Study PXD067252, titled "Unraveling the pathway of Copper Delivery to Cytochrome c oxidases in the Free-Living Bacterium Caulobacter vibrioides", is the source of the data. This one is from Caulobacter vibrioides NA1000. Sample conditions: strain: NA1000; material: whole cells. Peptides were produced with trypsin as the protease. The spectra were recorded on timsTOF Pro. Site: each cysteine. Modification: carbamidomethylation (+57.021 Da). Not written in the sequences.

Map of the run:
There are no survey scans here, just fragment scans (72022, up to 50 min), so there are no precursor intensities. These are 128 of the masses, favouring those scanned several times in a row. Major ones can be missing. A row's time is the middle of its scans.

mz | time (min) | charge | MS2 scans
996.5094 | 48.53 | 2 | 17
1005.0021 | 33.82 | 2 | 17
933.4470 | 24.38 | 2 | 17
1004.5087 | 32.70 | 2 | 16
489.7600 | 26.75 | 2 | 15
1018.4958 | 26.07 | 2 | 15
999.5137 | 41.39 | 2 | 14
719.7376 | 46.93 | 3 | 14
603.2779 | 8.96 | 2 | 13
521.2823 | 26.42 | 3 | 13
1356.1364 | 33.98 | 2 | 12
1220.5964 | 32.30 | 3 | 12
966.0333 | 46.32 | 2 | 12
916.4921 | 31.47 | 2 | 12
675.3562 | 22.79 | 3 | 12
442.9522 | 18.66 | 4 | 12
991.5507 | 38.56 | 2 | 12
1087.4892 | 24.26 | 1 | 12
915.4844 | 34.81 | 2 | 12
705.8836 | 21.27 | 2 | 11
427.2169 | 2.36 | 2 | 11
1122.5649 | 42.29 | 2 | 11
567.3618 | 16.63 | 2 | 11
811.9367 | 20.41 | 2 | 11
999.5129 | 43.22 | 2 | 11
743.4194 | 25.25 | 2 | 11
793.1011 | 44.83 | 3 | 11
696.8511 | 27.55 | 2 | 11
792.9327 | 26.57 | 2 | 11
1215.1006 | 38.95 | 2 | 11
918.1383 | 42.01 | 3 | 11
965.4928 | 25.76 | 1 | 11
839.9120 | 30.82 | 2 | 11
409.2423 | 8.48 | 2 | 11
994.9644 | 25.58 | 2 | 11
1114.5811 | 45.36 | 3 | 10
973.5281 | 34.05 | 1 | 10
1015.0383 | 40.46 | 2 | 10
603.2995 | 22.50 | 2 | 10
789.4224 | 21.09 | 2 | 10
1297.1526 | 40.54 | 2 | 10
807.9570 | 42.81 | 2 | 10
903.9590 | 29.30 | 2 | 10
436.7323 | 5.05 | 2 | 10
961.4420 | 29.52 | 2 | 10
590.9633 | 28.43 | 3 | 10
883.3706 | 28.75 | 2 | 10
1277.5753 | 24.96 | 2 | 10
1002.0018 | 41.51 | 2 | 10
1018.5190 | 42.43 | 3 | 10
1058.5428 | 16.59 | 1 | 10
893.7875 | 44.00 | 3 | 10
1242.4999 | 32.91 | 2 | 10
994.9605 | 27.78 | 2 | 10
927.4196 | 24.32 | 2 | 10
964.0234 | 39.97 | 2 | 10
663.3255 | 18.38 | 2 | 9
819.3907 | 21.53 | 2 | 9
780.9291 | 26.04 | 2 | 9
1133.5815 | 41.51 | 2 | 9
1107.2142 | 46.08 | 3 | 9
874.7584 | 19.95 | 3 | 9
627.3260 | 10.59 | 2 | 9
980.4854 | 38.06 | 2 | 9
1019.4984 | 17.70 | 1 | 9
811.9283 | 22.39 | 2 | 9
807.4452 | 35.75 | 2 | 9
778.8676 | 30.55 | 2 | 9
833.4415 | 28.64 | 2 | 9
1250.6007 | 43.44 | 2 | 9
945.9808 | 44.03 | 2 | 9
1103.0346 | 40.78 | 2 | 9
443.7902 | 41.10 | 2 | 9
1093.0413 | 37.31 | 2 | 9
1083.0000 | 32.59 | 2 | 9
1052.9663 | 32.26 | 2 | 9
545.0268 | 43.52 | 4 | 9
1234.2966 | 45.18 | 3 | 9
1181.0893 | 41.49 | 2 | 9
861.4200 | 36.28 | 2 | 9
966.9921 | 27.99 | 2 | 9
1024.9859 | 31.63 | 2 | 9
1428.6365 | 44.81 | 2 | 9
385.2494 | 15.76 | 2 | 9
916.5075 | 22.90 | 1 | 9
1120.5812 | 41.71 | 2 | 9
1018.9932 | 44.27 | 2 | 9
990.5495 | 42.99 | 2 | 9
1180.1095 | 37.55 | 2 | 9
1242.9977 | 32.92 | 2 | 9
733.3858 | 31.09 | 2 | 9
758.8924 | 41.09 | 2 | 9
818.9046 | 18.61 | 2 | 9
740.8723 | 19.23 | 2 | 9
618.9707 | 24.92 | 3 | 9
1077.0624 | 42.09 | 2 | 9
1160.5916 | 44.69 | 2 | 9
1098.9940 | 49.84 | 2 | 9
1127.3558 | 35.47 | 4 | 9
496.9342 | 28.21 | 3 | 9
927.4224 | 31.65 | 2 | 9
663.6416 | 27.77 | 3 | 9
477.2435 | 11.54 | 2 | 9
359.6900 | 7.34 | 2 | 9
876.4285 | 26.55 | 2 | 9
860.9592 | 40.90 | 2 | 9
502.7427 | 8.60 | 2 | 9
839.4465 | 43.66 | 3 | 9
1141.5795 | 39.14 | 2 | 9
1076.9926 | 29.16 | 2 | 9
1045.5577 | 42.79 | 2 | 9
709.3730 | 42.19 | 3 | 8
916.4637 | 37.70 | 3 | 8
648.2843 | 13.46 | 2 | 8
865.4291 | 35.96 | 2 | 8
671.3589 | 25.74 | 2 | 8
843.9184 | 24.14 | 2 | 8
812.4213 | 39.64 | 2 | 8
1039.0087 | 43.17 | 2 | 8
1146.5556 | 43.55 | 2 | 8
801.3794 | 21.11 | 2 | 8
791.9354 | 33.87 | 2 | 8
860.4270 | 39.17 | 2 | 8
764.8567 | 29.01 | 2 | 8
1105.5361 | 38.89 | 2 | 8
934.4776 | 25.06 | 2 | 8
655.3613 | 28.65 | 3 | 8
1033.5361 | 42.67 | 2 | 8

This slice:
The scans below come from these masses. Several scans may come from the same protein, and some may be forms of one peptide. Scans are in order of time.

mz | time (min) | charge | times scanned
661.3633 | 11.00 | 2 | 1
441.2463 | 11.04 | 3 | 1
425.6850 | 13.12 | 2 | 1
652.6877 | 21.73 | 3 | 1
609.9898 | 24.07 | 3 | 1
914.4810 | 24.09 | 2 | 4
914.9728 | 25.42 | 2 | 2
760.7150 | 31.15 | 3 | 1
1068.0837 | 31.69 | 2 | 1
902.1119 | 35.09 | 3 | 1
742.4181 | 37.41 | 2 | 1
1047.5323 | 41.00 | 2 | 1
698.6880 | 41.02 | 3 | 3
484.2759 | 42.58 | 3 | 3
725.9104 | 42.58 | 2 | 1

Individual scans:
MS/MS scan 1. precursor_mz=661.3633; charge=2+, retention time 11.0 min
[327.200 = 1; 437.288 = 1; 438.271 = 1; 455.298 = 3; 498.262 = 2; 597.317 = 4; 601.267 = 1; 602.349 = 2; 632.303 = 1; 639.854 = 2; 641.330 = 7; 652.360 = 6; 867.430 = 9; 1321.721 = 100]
Peak labels:
641.330	y6
867.430	y8
498.262	y9++
597.317	y11++
327.200	b3
455.298	b4
437.288	b4-H2O
438.271	b4-NH3
652.360	precursor-H2O++
1321.721	precursor
Candidate: KPTKPEPQPGSR (fairly high, 90%)

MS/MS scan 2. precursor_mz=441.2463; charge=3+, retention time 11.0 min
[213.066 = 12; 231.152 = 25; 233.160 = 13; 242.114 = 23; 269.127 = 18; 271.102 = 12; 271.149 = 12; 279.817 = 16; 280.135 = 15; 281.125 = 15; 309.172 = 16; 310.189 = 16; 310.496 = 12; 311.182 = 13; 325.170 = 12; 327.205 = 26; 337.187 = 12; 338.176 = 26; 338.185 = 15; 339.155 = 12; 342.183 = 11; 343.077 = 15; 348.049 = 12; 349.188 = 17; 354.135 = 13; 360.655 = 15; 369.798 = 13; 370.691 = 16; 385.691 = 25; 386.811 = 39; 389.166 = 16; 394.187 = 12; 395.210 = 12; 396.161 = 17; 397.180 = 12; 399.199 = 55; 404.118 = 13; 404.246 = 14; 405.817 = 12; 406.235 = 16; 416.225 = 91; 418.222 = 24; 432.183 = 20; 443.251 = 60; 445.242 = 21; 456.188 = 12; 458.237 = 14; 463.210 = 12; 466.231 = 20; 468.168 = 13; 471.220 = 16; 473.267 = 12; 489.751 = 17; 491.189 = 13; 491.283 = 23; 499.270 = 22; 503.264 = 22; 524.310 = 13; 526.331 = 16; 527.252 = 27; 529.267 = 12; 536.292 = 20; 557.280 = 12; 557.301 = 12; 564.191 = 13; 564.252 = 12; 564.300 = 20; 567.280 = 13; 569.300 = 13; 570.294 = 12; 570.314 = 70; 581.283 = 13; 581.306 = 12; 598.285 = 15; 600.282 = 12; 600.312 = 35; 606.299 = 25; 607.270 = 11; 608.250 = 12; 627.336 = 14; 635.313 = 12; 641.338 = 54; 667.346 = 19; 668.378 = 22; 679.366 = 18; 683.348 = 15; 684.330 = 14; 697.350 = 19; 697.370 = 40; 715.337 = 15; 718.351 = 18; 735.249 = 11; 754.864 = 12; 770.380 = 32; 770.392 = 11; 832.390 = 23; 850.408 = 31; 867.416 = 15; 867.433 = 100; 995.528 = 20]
Same neutral mass as scan 1, in a different charge state and at about the same time. Shared peaks include that scan's b3, y6 and y8.
Peak labels:
416.225	y4
641.338	y6
770.380	y7
385.691	y7++
867.433	y8
995.528	y9
327.205	b3
399.199	y4-NH3
527.252	y5-NH3
850.408	y8-NH3
489.751	y9-NH3++
445.242	b8-NH3++
242.114	int. PGS
Candidate: KPTKPEPQPGSR (fairly high, 90%)

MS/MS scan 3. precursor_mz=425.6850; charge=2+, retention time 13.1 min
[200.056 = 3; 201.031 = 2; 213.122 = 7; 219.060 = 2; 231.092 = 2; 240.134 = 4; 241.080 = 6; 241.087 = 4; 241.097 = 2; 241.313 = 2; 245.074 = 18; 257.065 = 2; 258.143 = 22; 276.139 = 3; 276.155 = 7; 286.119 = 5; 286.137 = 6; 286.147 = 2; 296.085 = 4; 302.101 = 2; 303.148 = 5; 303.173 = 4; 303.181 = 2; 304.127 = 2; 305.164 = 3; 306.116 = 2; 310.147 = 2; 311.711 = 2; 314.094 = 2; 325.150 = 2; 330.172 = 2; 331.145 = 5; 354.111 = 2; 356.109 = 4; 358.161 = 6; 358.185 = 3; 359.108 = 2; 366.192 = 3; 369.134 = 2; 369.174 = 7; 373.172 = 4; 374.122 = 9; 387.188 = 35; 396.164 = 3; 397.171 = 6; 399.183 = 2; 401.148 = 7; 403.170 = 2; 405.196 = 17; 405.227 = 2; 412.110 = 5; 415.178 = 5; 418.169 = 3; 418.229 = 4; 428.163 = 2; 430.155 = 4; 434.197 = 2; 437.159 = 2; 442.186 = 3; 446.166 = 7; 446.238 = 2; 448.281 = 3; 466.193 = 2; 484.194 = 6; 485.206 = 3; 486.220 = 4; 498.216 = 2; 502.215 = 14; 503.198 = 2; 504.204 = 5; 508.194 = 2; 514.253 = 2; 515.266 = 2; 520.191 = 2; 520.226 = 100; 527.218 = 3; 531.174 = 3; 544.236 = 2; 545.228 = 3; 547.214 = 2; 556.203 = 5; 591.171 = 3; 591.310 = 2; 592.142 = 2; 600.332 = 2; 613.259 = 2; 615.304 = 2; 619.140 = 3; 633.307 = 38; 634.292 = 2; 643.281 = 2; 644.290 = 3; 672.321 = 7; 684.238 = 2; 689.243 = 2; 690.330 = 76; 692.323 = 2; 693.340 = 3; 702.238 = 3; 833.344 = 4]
Peak labels:
276.155	y2
405.196	y3
520.226	y4
633.307	y5
690.330	y6
331.145	b3
446.166	b4
258.143	y2-H2O
387.188	y3-H2O
502.215	y4-H2O
503.198	y4-NH3
615.304	y5-H2O
672.321	y6-H2O
428.163	b4-H2O
303.148	a3
245.074	int. DE
286.137	int. GID
356.109	int. DEE-H2O
358.161	int. IDE
374.122	int. DEE
Candidate: CGIDEEK (high, 99%)

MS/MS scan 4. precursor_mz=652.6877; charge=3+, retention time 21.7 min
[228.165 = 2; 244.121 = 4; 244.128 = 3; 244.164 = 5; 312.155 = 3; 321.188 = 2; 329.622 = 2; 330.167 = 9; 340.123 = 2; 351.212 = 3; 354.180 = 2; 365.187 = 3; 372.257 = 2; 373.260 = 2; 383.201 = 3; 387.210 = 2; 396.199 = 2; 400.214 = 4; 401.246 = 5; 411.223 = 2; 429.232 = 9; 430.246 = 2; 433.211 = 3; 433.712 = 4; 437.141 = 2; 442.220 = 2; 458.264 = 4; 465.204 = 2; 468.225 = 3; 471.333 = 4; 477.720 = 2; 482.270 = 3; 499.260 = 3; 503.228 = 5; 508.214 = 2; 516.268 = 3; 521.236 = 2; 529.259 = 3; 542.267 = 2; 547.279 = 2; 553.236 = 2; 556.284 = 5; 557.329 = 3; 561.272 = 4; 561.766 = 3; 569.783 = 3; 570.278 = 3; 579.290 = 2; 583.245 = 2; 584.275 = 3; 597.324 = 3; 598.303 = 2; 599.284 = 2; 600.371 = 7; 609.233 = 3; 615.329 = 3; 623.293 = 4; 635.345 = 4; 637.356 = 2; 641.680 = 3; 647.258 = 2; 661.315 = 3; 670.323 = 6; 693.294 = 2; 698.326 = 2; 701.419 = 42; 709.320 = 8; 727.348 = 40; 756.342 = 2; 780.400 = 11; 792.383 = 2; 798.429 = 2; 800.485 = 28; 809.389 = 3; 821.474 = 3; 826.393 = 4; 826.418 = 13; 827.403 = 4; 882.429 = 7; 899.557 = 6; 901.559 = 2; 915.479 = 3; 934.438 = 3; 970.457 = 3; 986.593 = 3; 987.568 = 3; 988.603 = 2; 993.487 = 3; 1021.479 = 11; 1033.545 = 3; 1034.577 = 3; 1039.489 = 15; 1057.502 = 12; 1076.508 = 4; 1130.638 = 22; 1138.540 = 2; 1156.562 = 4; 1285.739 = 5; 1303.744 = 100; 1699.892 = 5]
Peak labels:
244.164	y2
372.257	y3
471.333	y4
600.371	y5
701.419	y6
351.212	y6++
800.485	y7
899.557	y8
986.593	y9
1130.638	y11
1699.892	y18
499.260	b5
556.284	b6
670.323	b7
727.348	b8
826.418	b9
442.220	b10++
970.457	b11
1057.502	b12
529.259	b12++
1156.562	b13
635.345	y13-NH3++
354.180	b4-NH3
809.389	b9-NH3
433.211	b10-H2O++
433.712	b10-NH3++
1039.489	b12-H2O
1138.540	b13-H2O
569.783	b13-H2O++
570.278	b13-NH3++
244.128	int. VGS
312.155	int. VTE-H2O
330.167	int. VTE
429.232	int. VVTE
Candidate: KQGGQGNGVGSSVVTEVKPK (high, 99%)

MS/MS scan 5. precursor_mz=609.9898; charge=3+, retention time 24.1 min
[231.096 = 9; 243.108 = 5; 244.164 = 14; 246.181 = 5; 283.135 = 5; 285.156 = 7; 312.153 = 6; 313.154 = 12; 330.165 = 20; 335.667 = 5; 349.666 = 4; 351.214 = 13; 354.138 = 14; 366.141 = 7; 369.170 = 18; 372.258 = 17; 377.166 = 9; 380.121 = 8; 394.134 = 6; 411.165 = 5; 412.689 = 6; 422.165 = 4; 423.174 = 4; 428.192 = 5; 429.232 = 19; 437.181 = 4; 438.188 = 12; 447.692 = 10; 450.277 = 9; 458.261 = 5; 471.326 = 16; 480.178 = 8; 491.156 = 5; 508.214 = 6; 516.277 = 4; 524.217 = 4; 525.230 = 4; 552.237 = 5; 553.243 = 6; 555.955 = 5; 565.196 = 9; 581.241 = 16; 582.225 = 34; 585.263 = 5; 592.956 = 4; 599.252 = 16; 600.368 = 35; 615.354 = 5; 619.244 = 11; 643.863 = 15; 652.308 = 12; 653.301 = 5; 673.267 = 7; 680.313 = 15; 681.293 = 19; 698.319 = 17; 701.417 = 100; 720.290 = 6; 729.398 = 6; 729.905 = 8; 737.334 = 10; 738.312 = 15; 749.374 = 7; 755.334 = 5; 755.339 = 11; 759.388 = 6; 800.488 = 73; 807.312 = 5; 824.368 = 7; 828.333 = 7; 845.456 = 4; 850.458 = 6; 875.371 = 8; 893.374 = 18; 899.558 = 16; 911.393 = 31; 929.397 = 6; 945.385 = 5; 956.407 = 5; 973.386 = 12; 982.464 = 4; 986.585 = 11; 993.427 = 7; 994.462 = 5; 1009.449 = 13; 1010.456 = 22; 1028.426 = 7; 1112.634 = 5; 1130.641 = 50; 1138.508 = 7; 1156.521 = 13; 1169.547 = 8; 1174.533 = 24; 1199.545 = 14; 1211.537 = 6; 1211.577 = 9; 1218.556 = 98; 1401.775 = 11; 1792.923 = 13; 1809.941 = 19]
Relative to scan 4, the neutral mass is about 128.09 Da lighter. Recurring here: scan 4's y4, y5, y6, y6++, y7, y8, y9 and y11. Moved by the same mass: scan 4's b6 to 428.192 (b5 here), b8 to 599.252 (b7 here), b9 to 698.319 (b8 here), b12 to 929.397 (b11 here).
Peak labels:
244.164	y2
372.258	y3
471.326	y4
600.368	y5
701.417	y6
351.214	y6++
800.488	y7
899.558	y8
450.277	y8++
986.585	y9
1130.641	y11
615.354	y12++
643.863	y13++
729.398	y15++
850.458	y18++
243.108	b3
428.192	b5
599.252	b7
698.319	b8
755.339	b9
929.397	b11
1112.634	y11-H2O
354.138	b4-NH3
411.165	b5-NH3
524.217	b6-H2O
581.241	b7-H2O
582.225	b7-NH3
680.313	b8-H2O
681.293	b8-NH3
737.334	b9-H2O
738.312	b9-NH3
824.368	b10-H2O
911.393	b11-H2O
1010.456	b12-H2O
1211.577	b14-NH3
231.096	int. TE
312.153	int. VTE-H2O
330.165	int. VTE
429.232	int. VVTE
458.261	int. TEVK
729.905	y15++ M+1
Candidate: QGGQGNGVGSSVVTEVKPK (high, 99%)

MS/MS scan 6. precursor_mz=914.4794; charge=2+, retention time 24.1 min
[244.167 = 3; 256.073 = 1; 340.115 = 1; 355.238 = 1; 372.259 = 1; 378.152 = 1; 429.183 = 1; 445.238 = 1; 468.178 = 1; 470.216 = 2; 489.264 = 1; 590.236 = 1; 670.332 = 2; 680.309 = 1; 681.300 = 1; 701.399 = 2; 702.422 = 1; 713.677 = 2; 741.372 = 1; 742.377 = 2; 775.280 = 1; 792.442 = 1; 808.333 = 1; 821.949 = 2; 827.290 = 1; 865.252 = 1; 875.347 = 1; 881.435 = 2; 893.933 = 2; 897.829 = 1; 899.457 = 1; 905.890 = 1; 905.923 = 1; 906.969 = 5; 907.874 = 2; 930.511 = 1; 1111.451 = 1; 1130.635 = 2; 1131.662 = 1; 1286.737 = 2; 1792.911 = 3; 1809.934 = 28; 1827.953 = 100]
Same neutral mass as scan 5, at another charge and at about the same time. Recurring here: that scan's y2, y3 and y11.
Peak labels:
244.167	y2
372.259	y3
1130.635	y11
1286.737	y13
821.949	y17++
355.238	y3-NH3
680.309	b8-H2O
681.300	b8-NH3
1827.953	precursor
Candidate: QGGQGNGVGSSVVTEVKPK (fairly high, 90%)

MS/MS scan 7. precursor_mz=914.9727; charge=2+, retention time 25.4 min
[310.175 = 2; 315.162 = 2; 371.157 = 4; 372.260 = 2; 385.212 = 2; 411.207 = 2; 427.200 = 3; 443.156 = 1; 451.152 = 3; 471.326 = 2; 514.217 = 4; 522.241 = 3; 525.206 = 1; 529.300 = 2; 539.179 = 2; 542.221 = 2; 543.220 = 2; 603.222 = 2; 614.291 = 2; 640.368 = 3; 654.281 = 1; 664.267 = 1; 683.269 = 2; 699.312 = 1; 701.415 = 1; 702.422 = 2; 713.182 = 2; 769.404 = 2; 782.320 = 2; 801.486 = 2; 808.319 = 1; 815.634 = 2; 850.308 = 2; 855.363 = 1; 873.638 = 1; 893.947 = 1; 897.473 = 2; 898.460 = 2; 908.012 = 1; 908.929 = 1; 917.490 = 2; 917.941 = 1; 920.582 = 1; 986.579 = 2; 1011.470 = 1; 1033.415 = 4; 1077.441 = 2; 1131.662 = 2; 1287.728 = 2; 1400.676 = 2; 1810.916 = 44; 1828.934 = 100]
Relative to scan 5, this peptide measures about 0.98 Da heavier. Shared peaks include scan 5's y3, y4, y6 and y9. Moved by the same mass: that scan's b8 to 699.312.
Peak labels:
372.260	y3
471.326	y4
701.415	y6
986.579	y9
543.220	b6
699.312	b8
525.206	b6-H2O
1828.934	precursor
Candidate: QGGQGN[Deamidated]GVGSSVVTEVKPK (medium, 70%); QGGQ[Deamidated]GNGVGSSVVTEVKPK (very low, 10%); Q[Deamidated]GGQGNGVGSSVVTEVKPK (very low, 5%)
The doubt is over which residue is modified.

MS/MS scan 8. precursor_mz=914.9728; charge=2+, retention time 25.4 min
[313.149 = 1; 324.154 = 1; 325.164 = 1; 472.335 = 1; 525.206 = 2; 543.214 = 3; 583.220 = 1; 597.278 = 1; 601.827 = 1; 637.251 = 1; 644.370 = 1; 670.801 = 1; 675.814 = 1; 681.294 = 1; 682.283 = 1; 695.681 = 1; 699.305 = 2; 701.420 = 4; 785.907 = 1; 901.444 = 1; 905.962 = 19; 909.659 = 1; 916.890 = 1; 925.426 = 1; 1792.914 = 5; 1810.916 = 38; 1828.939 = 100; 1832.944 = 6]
Peak labels:
701.420	y6
543.214	b6
699.305	b8
525.206	b6-H2O
583.220	b7-NH3
681.294	b8-H2O
682.283	b8-NH3
905.962	precursor-H2O++
1828.939	precursor
Candidate: QGGQGN[Deamidated]GVGSSVVTEVKPK (low, 45%); QGGQ[Deamidated]GNGVGSSVVTEVKPK (very low, 5%)
The doubt is over which residue is modified.

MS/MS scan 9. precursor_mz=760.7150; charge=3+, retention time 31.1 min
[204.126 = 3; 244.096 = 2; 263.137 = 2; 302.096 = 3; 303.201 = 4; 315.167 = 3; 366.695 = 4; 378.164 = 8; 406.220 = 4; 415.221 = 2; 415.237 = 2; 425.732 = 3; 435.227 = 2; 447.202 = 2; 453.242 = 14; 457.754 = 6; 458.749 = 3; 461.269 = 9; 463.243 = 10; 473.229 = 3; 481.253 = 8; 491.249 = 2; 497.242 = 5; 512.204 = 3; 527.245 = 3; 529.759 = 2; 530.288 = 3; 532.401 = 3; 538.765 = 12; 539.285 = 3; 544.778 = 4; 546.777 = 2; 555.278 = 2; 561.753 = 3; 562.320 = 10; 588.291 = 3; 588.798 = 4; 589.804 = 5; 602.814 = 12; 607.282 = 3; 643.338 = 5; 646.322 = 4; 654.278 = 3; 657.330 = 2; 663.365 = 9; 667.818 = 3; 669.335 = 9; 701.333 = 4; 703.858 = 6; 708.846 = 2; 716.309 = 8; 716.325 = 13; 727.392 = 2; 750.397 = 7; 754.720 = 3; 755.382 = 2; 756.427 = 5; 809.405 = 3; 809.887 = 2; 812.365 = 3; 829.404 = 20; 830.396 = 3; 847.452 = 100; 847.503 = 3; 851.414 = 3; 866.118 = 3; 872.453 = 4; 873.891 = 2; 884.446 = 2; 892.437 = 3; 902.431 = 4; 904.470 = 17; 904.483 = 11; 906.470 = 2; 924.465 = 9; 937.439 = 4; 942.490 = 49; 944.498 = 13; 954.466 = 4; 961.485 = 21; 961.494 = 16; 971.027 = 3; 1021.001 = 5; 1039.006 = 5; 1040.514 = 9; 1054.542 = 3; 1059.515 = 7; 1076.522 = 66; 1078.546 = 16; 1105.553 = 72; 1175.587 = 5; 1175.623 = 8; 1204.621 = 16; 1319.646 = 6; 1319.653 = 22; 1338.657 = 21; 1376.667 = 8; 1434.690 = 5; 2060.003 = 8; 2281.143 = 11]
Peak labels:
303.201	y3
461.269	y5
562.320	y6
663.365	y7
750.397	y8
847.452	y9
904.470	y10
961.494	y11
481.253	y11++
1076.522	y12
538.765	y12++
1175.587	y13
588.291	y13++
1338.657	y14
244.096	b3
473.229	b5
716.325	b7
829.404	b8
942.490	b9
1105.553	b10
1204.621	b11
602.814	b11++
1319.646	b12
1376.667	b13
1039.006	b21++
366.695	y8-H2O++
415.221	y9-H2O++
529.759	y12-H2O++
2060.003	b21-NH3
754.720	precursor-H2O+++
263.137	int. YV
315.167	int. GTVG
378.164	int. YVD
491.249	int. LYVD
588.798	y13++ M+1
Candidate: ADGTKQDLLYVDGGPSTTGTVGK (high, 99%)

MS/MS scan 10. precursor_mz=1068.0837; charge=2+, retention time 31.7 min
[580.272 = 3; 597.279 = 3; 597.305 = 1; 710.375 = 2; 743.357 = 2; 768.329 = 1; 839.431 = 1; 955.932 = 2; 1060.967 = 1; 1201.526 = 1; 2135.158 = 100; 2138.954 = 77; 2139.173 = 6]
Peak labels:
597.305	b6
710.375	b7
2135.158	precursor
Candidate: SGLTTHILDQASGKPAAGVGVR (low, 60%)

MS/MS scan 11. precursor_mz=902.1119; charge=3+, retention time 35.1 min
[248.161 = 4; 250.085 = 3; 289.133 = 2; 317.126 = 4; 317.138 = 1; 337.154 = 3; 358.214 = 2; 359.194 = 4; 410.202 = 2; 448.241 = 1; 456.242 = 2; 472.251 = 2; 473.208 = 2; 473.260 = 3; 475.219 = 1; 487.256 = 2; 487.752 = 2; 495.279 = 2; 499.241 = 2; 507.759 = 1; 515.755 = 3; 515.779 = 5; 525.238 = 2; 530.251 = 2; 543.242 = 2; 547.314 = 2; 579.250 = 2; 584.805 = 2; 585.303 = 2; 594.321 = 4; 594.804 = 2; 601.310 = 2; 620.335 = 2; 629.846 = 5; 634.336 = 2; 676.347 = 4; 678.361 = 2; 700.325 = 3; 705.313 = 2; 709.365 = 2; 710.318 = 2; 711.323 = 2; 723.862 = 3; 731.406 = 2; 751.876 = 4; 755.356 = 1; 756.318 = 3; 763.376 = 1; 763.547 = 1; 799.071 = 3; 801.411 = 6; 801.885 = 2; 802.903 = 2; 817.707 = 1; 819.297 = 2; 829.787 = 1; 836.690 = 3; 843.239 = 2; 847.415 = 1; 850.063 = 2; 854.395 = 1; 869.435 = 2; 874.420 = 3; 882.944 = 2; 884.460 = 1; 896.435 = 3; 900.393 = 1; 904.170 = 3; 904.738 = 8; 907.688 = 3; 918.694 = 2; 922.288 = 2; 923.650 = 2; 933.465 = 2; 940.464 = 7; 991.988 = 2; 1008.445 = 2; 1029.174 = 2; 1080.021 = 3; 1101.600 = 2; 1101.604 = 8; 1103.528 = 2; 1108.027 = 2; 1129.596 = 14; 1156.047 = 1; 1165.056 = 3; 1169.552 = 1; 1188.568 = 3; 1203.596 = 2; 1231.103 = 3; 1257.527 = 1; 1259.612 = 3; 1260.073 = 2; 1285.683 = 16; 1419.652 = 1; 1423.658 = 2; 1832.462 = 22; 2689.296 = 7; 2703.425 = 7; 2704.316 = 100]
Peak labels:
248.161	y2
448.241	y4
547.314	y5
676.347	y6
940.464	y8
1103.528	y9
1259.612	y11
1419.652	y12
710.318	y12++
358.214	b3
495.279	b4
731.406	b6
487.256	b8++
1129.596	b10
1285.683	b12
751.876	b14++
801.411	b15++
882.944	b16++
933.465	b17++
359.194	y3-H2O
1165.056	y21-H2O++
584.805	b11-H2O++
585.303	b11-NH3++
634.336	b12-H2O++
874.420	b16-NH3++
1156.047	b21-NH3++
1101.600	a10
896.435	precursor-NH3+++
2704.316	precursor
317.126	int. GVC
Candidate: IMLHVHQNGVGVCGVYTYEVAETK (high, 99%)

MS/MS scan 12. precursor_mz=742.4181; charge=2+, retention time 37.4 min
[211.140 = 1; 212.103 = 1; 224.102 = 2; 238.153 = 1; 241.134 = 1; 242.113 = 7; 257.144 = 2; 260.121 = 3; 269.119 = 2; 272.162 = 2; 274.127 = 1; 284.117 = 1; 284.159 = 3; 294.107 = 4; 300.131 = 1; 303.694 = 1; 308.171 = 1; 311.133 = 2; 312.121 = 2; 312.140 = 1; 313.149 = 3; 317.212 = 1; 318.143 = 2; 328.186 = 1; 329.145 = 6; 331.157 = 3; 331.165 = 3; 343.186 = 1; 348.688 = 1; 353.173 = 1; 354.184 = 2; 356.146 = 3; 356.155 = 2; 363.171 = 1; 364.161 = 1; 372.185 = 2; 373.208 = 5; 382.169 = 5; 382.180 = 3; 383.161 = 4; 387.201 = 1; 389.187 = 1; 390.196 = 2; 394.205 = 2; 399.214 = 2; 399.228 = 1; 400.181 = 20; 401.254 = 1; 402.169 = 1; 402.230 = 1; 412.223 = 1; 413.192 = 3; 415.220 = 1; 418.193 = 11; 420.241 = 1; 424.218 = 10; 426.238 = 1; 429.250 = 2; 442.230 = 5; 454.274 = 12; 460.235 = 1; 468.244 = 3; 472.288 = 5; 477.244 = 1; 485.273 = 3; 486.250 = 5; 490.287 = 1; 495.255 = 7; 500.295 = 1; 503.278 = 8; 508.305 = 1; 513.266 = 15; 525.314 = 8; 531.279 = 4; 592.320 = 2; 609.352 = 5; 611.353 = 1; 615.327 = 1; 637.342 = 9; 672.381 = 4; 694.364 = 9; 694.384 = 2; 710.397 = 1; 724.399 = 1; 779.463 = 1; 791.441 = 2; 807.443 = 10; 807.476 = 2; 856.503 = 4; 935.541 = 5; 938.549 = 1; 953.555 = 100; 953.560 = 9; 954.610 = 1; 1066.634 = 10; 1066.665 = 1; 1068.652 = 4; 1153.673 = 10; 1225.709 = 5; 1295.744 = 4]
Peak labels:
317.212	y3
454.274	y4
525.314	y5
672.381	y6
856.503	y8
953.555	y9
1066.634	y10
1153.673	y11
1295.744	y13
260.121	b3
331.165	b4
418.193	b5
531.279	b6
420.241	y8-NH3++
242.113	b3-H2O
313.149	b4-H2O
400.181	b5-H2O
513.266	b6-H2O
390.196	a5
503.278	a6
272.162	int. ASI
308.171	int. HGI
413.192	int. FAHG
429.250	int. PLAF
637.342	int. PLAFAH
Candidate: TSAASIPLAFAHGIK (high, 99%)

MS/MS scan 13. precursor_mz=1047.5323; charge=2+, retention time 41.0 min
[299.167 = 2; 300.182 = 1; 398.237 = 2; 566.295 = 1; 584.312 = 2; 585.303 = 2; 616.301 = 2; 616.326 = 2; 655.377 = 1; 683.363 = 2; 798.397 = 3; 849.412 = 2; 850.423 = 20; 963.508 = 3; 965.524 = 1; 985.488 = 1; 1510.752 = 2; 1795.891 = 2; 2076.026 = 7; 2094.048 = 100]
Peak labels:
616.326	y5
850.423	y7
963.508	y8
1510.752	y12
1795.891	y15
299.167	b4
398.237	b5
584.312	b7
683.363	b8
798.397	b9
566.295	b7-H2O
655.377	a8
2094.048	precursor
Candidate: AGVAVADVDWFIPHQANQR (fairly high, 90%)

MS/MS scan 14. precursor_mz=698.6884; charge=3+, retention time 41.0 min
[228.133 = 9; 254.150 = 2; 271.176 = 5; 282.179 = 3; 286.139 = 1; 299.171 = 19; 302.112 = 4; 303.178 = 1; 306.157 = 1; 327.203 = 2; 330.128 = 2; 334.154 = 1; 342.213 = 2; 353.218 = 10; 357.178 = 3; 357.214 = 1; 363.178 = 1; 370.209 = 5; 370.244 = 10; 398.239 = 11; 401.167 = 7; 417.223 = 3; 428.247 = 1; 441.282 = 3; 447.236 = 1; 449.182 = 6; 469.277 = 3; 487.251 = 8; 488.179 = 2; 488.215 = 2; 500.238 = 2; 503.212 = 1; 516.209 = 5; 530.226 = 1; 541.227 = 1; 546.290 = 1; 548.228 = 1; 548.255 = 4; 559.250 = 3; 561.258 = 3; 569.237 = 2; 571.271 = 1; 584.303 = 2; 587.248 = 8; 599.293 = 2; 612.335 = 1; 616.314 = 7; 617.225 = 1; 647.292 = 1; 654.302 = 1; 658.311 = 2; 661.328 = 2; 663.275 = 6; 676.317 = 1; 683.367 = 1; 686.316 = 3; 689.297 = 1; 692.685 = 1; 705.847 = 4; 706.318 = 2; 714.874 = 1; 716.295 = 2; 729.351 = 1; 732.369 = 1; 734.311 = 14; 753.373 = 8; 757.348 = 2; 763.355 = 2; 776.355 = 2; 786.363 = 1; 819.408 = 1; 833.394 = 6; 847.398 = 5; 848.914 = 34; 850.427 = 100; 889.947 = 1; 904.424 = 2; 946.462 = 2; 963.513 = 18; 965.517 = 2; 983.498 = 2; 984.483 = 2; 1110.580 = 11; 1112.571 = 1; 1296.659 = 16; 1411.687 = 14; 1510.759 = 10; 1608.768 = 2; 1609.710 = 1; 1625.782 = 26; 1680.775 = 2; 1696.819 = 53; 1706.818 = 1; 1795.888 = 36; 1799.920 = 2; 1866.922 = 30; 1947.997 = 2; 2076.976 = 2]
The same neutral mass as scan 13, at another charge and at about the same time. Shared peaks include scan 13's b5, b7, b8, y5, y7, y8, y12 and y15.
Peak labels:
303.178	y2
417.223	y3
616.314	y5
753.373	y6
850.427	y7
963.513	y8
1110.580	y9
1296.659	y10
1411.687	y11
1510.759	y12
1625.782	y13
1696.819	y14
848.914	y14++
1795.888	y15
1866.922	y16
983.498	y17++
228.133	b3
299.171	b4
398.239	b5
469.277	b6
584.303	b7
683.367	b8
984.483	b10
599.293	y5-NH3
833.394	y7-NH3
1608.768	y13-NH3
1947.997	y17-H2O
271.176	a4
370.244	a5
441.282	a6
692.685	precursor-H2O+++
286.139	int. VAD
302.112	int. DW
327.203	int. GVAV
330.128	int. DVD
334.154	int. WF
357.178	int. AVAD
363.178	int. PHQ
401.167	int. ADVD
447.236	int. WFI
449.182	int. DWF
516.209	int. DVDW
548.255	int. PHQAN
676.317	int. PHQANQ
Candidate: AGVAVADVDWFIPHQANQR (high, 99%)

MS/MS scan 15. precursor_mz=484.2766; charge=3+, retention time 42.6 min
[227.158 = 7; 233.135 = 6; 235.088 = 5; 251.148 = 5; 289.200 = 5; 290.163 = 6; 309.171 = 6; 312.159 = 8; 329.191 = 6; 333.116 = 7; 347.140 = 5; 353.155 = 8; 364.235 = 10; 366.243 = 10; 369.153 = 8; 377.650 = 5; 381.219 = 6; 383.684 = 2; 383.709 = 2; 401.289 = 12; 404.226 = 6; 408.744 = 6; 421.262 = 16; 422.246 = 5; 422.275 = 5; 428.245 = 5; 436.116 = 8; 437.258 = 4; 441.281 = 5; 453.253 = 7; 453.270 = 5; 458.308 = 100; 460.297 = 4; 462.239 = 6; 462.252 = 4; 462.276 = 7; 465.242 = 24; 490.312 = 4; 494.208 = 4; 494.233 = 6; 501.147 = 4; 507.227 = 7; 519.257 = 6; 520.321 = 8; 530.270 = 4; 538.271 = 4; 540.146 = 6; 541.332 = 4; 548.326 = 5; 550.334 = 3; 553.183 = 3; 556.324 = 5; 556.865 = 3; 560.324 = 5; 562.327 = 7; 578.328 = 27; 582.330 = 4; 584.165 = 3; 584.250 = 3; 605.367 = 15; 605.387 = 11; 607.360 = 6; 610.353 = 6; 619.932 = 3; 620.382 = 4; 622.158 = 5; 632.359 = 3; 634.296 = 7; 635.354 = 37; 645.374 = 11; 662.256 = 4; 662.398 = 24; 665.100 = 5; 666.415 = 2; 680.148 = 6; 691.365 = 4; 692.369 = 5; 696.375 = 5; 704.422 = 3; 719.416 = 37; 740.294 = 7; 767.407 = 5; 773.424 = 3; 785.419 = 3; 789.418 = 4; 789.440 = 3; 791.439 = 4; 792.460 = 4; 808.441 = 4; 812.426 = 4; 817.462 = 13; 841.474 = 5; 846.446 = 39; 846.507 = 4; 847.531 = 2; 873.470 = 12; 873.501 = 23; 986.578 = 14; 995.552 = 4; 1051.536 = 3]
Peak labels:
401.289	y3
458.308	y4
605.387	y5
662.398	y6
719.416	y7
408.744	y8++
873.501	y9
437.258	y9++
986.578	y10
562.327	y11++
465.242	b4
578.328	b5
635.354	b6
789.418	b8
846.446	b9
441.281	y4-NH3
645.374	y6-NH3
610.353	y12-NH3++
560.324	b5-H2O
309.171	b6-H2O++
550.334	a5
607.360	a6
251.148	int. LH
364.235	int. LHI
Candidate: DVLHIGPGGFGLLR (high, 99%)

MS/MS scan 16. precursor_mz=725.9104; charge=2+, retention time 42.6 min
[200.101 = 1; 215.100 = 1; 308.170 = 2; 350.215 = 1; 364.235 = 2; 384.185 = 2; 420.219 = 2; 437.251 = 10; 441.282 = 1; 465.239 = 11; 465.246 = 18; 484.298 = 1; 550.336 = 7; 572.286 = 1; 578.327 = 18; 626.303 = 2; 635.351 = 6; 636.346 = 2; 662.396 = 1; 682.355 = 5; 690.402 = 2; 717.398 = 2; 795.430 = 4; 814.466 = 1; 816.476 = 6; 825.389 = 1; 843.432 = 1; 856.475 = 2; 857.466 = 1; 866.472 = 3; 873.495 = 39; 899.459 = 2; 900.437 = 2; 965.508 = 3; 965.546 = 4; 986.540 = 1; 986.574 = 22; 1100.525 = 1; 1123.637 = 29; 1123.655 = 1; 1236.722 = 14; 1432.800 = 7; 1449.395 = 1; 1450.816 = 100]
Same neutral mass as scan 15, in a different charge state and at about the same time. The peaks in common include that scan's b4, b5, b6, y6, y9, y9++ and y10.
Peak labels:
662.396	y6
816.476	y8
873.495	y9
437.251	y9++
986.574	y10
1123.637	y11
1236.722	y12
215.100	b2
465.246	b4
578.327	b5
635.351	b6
441.282	y4-NH3
856.475	y9-NH3
550.336	a5
717.398	precursor-NH3++
1450.816	precursor
308.170	int. HIG
364.235	int. LHI
Candidate: DVLHIGPGGFGLLR (fairly high, 90%)

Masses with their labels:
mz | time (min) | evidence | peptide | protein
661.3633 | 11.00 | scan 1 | KPTKPEPQPGSR | Antiporter protein (A0A0H3C6S0)
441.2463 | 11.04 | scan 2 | KPTKPEPQPGSR | Antiporter protein (A0A0H3C6S0)
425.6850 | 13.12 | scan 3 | CGIDEEK | fabH
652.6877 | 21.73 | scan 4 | KQGGQGNGVGSSVVTEVKPK | clpS
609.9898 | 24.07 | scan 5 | QGGQGNGVGSSVVTEVKPK | clpS
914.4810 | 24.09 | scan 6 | QGGQGNGVGSSVVTEVKPK | clpS
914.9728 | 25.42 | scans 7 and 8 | QGGQGN[Deamidated]GVGSSVVTEVKPK (site uncertain) | clpS
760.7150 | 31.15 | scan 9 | ADGTKQDLLYVDGGPSTTGTVGK | fabH
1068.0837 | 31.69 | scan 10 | SGLTTHILDQASGKPAAGVGVR (uncertain) | CC_2620, if the peptide is right
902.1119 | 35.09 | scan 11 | IMLHVHQNGVGVCGVYTYEVAETK | clpS
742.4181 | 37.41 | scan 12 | TSAASIPLAFAHGIK | fabH
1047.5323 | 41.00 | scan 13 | AGVAVADVDWFIPHQANQR | fabH
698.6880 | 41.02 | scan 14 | AGVAVADVDWFIPHQANQR | fabH
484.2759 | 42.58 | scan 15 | DVLHIGPGGFGLLR | Antiporter protein (A0A0H3C6S0)
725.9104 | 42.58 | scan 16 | DVLHIGPGGFGLLR | Antiporter protein (A0A0H3C6S0)

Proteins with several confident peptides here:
- Scans 1, 2, 15 and 16: 2 peptides of Antiporter protein (CCNA_00408, A0A0H3C6S0). These scans cover residues 211-222 and 265-278 of its 422 residues.
- Scans 3, 9, 12, 13 and 14: 4 peptides of Beta-ketoacyl-[acyl-carrier-protein] synthase III (fabH, Q9A8I4). These scans cover residues 187-209, 236-254, 263-269 and 280-294 of its 322 residues.
- Scans 4, 5, 6, 7 and 11: 3 peptides of ATP-dependent Clp protease adapter protein ClpS (clpS, B8GZM8). These scans cover residues 5-24 and 64-87 of its 109 residues. Scan 8 may belong here too.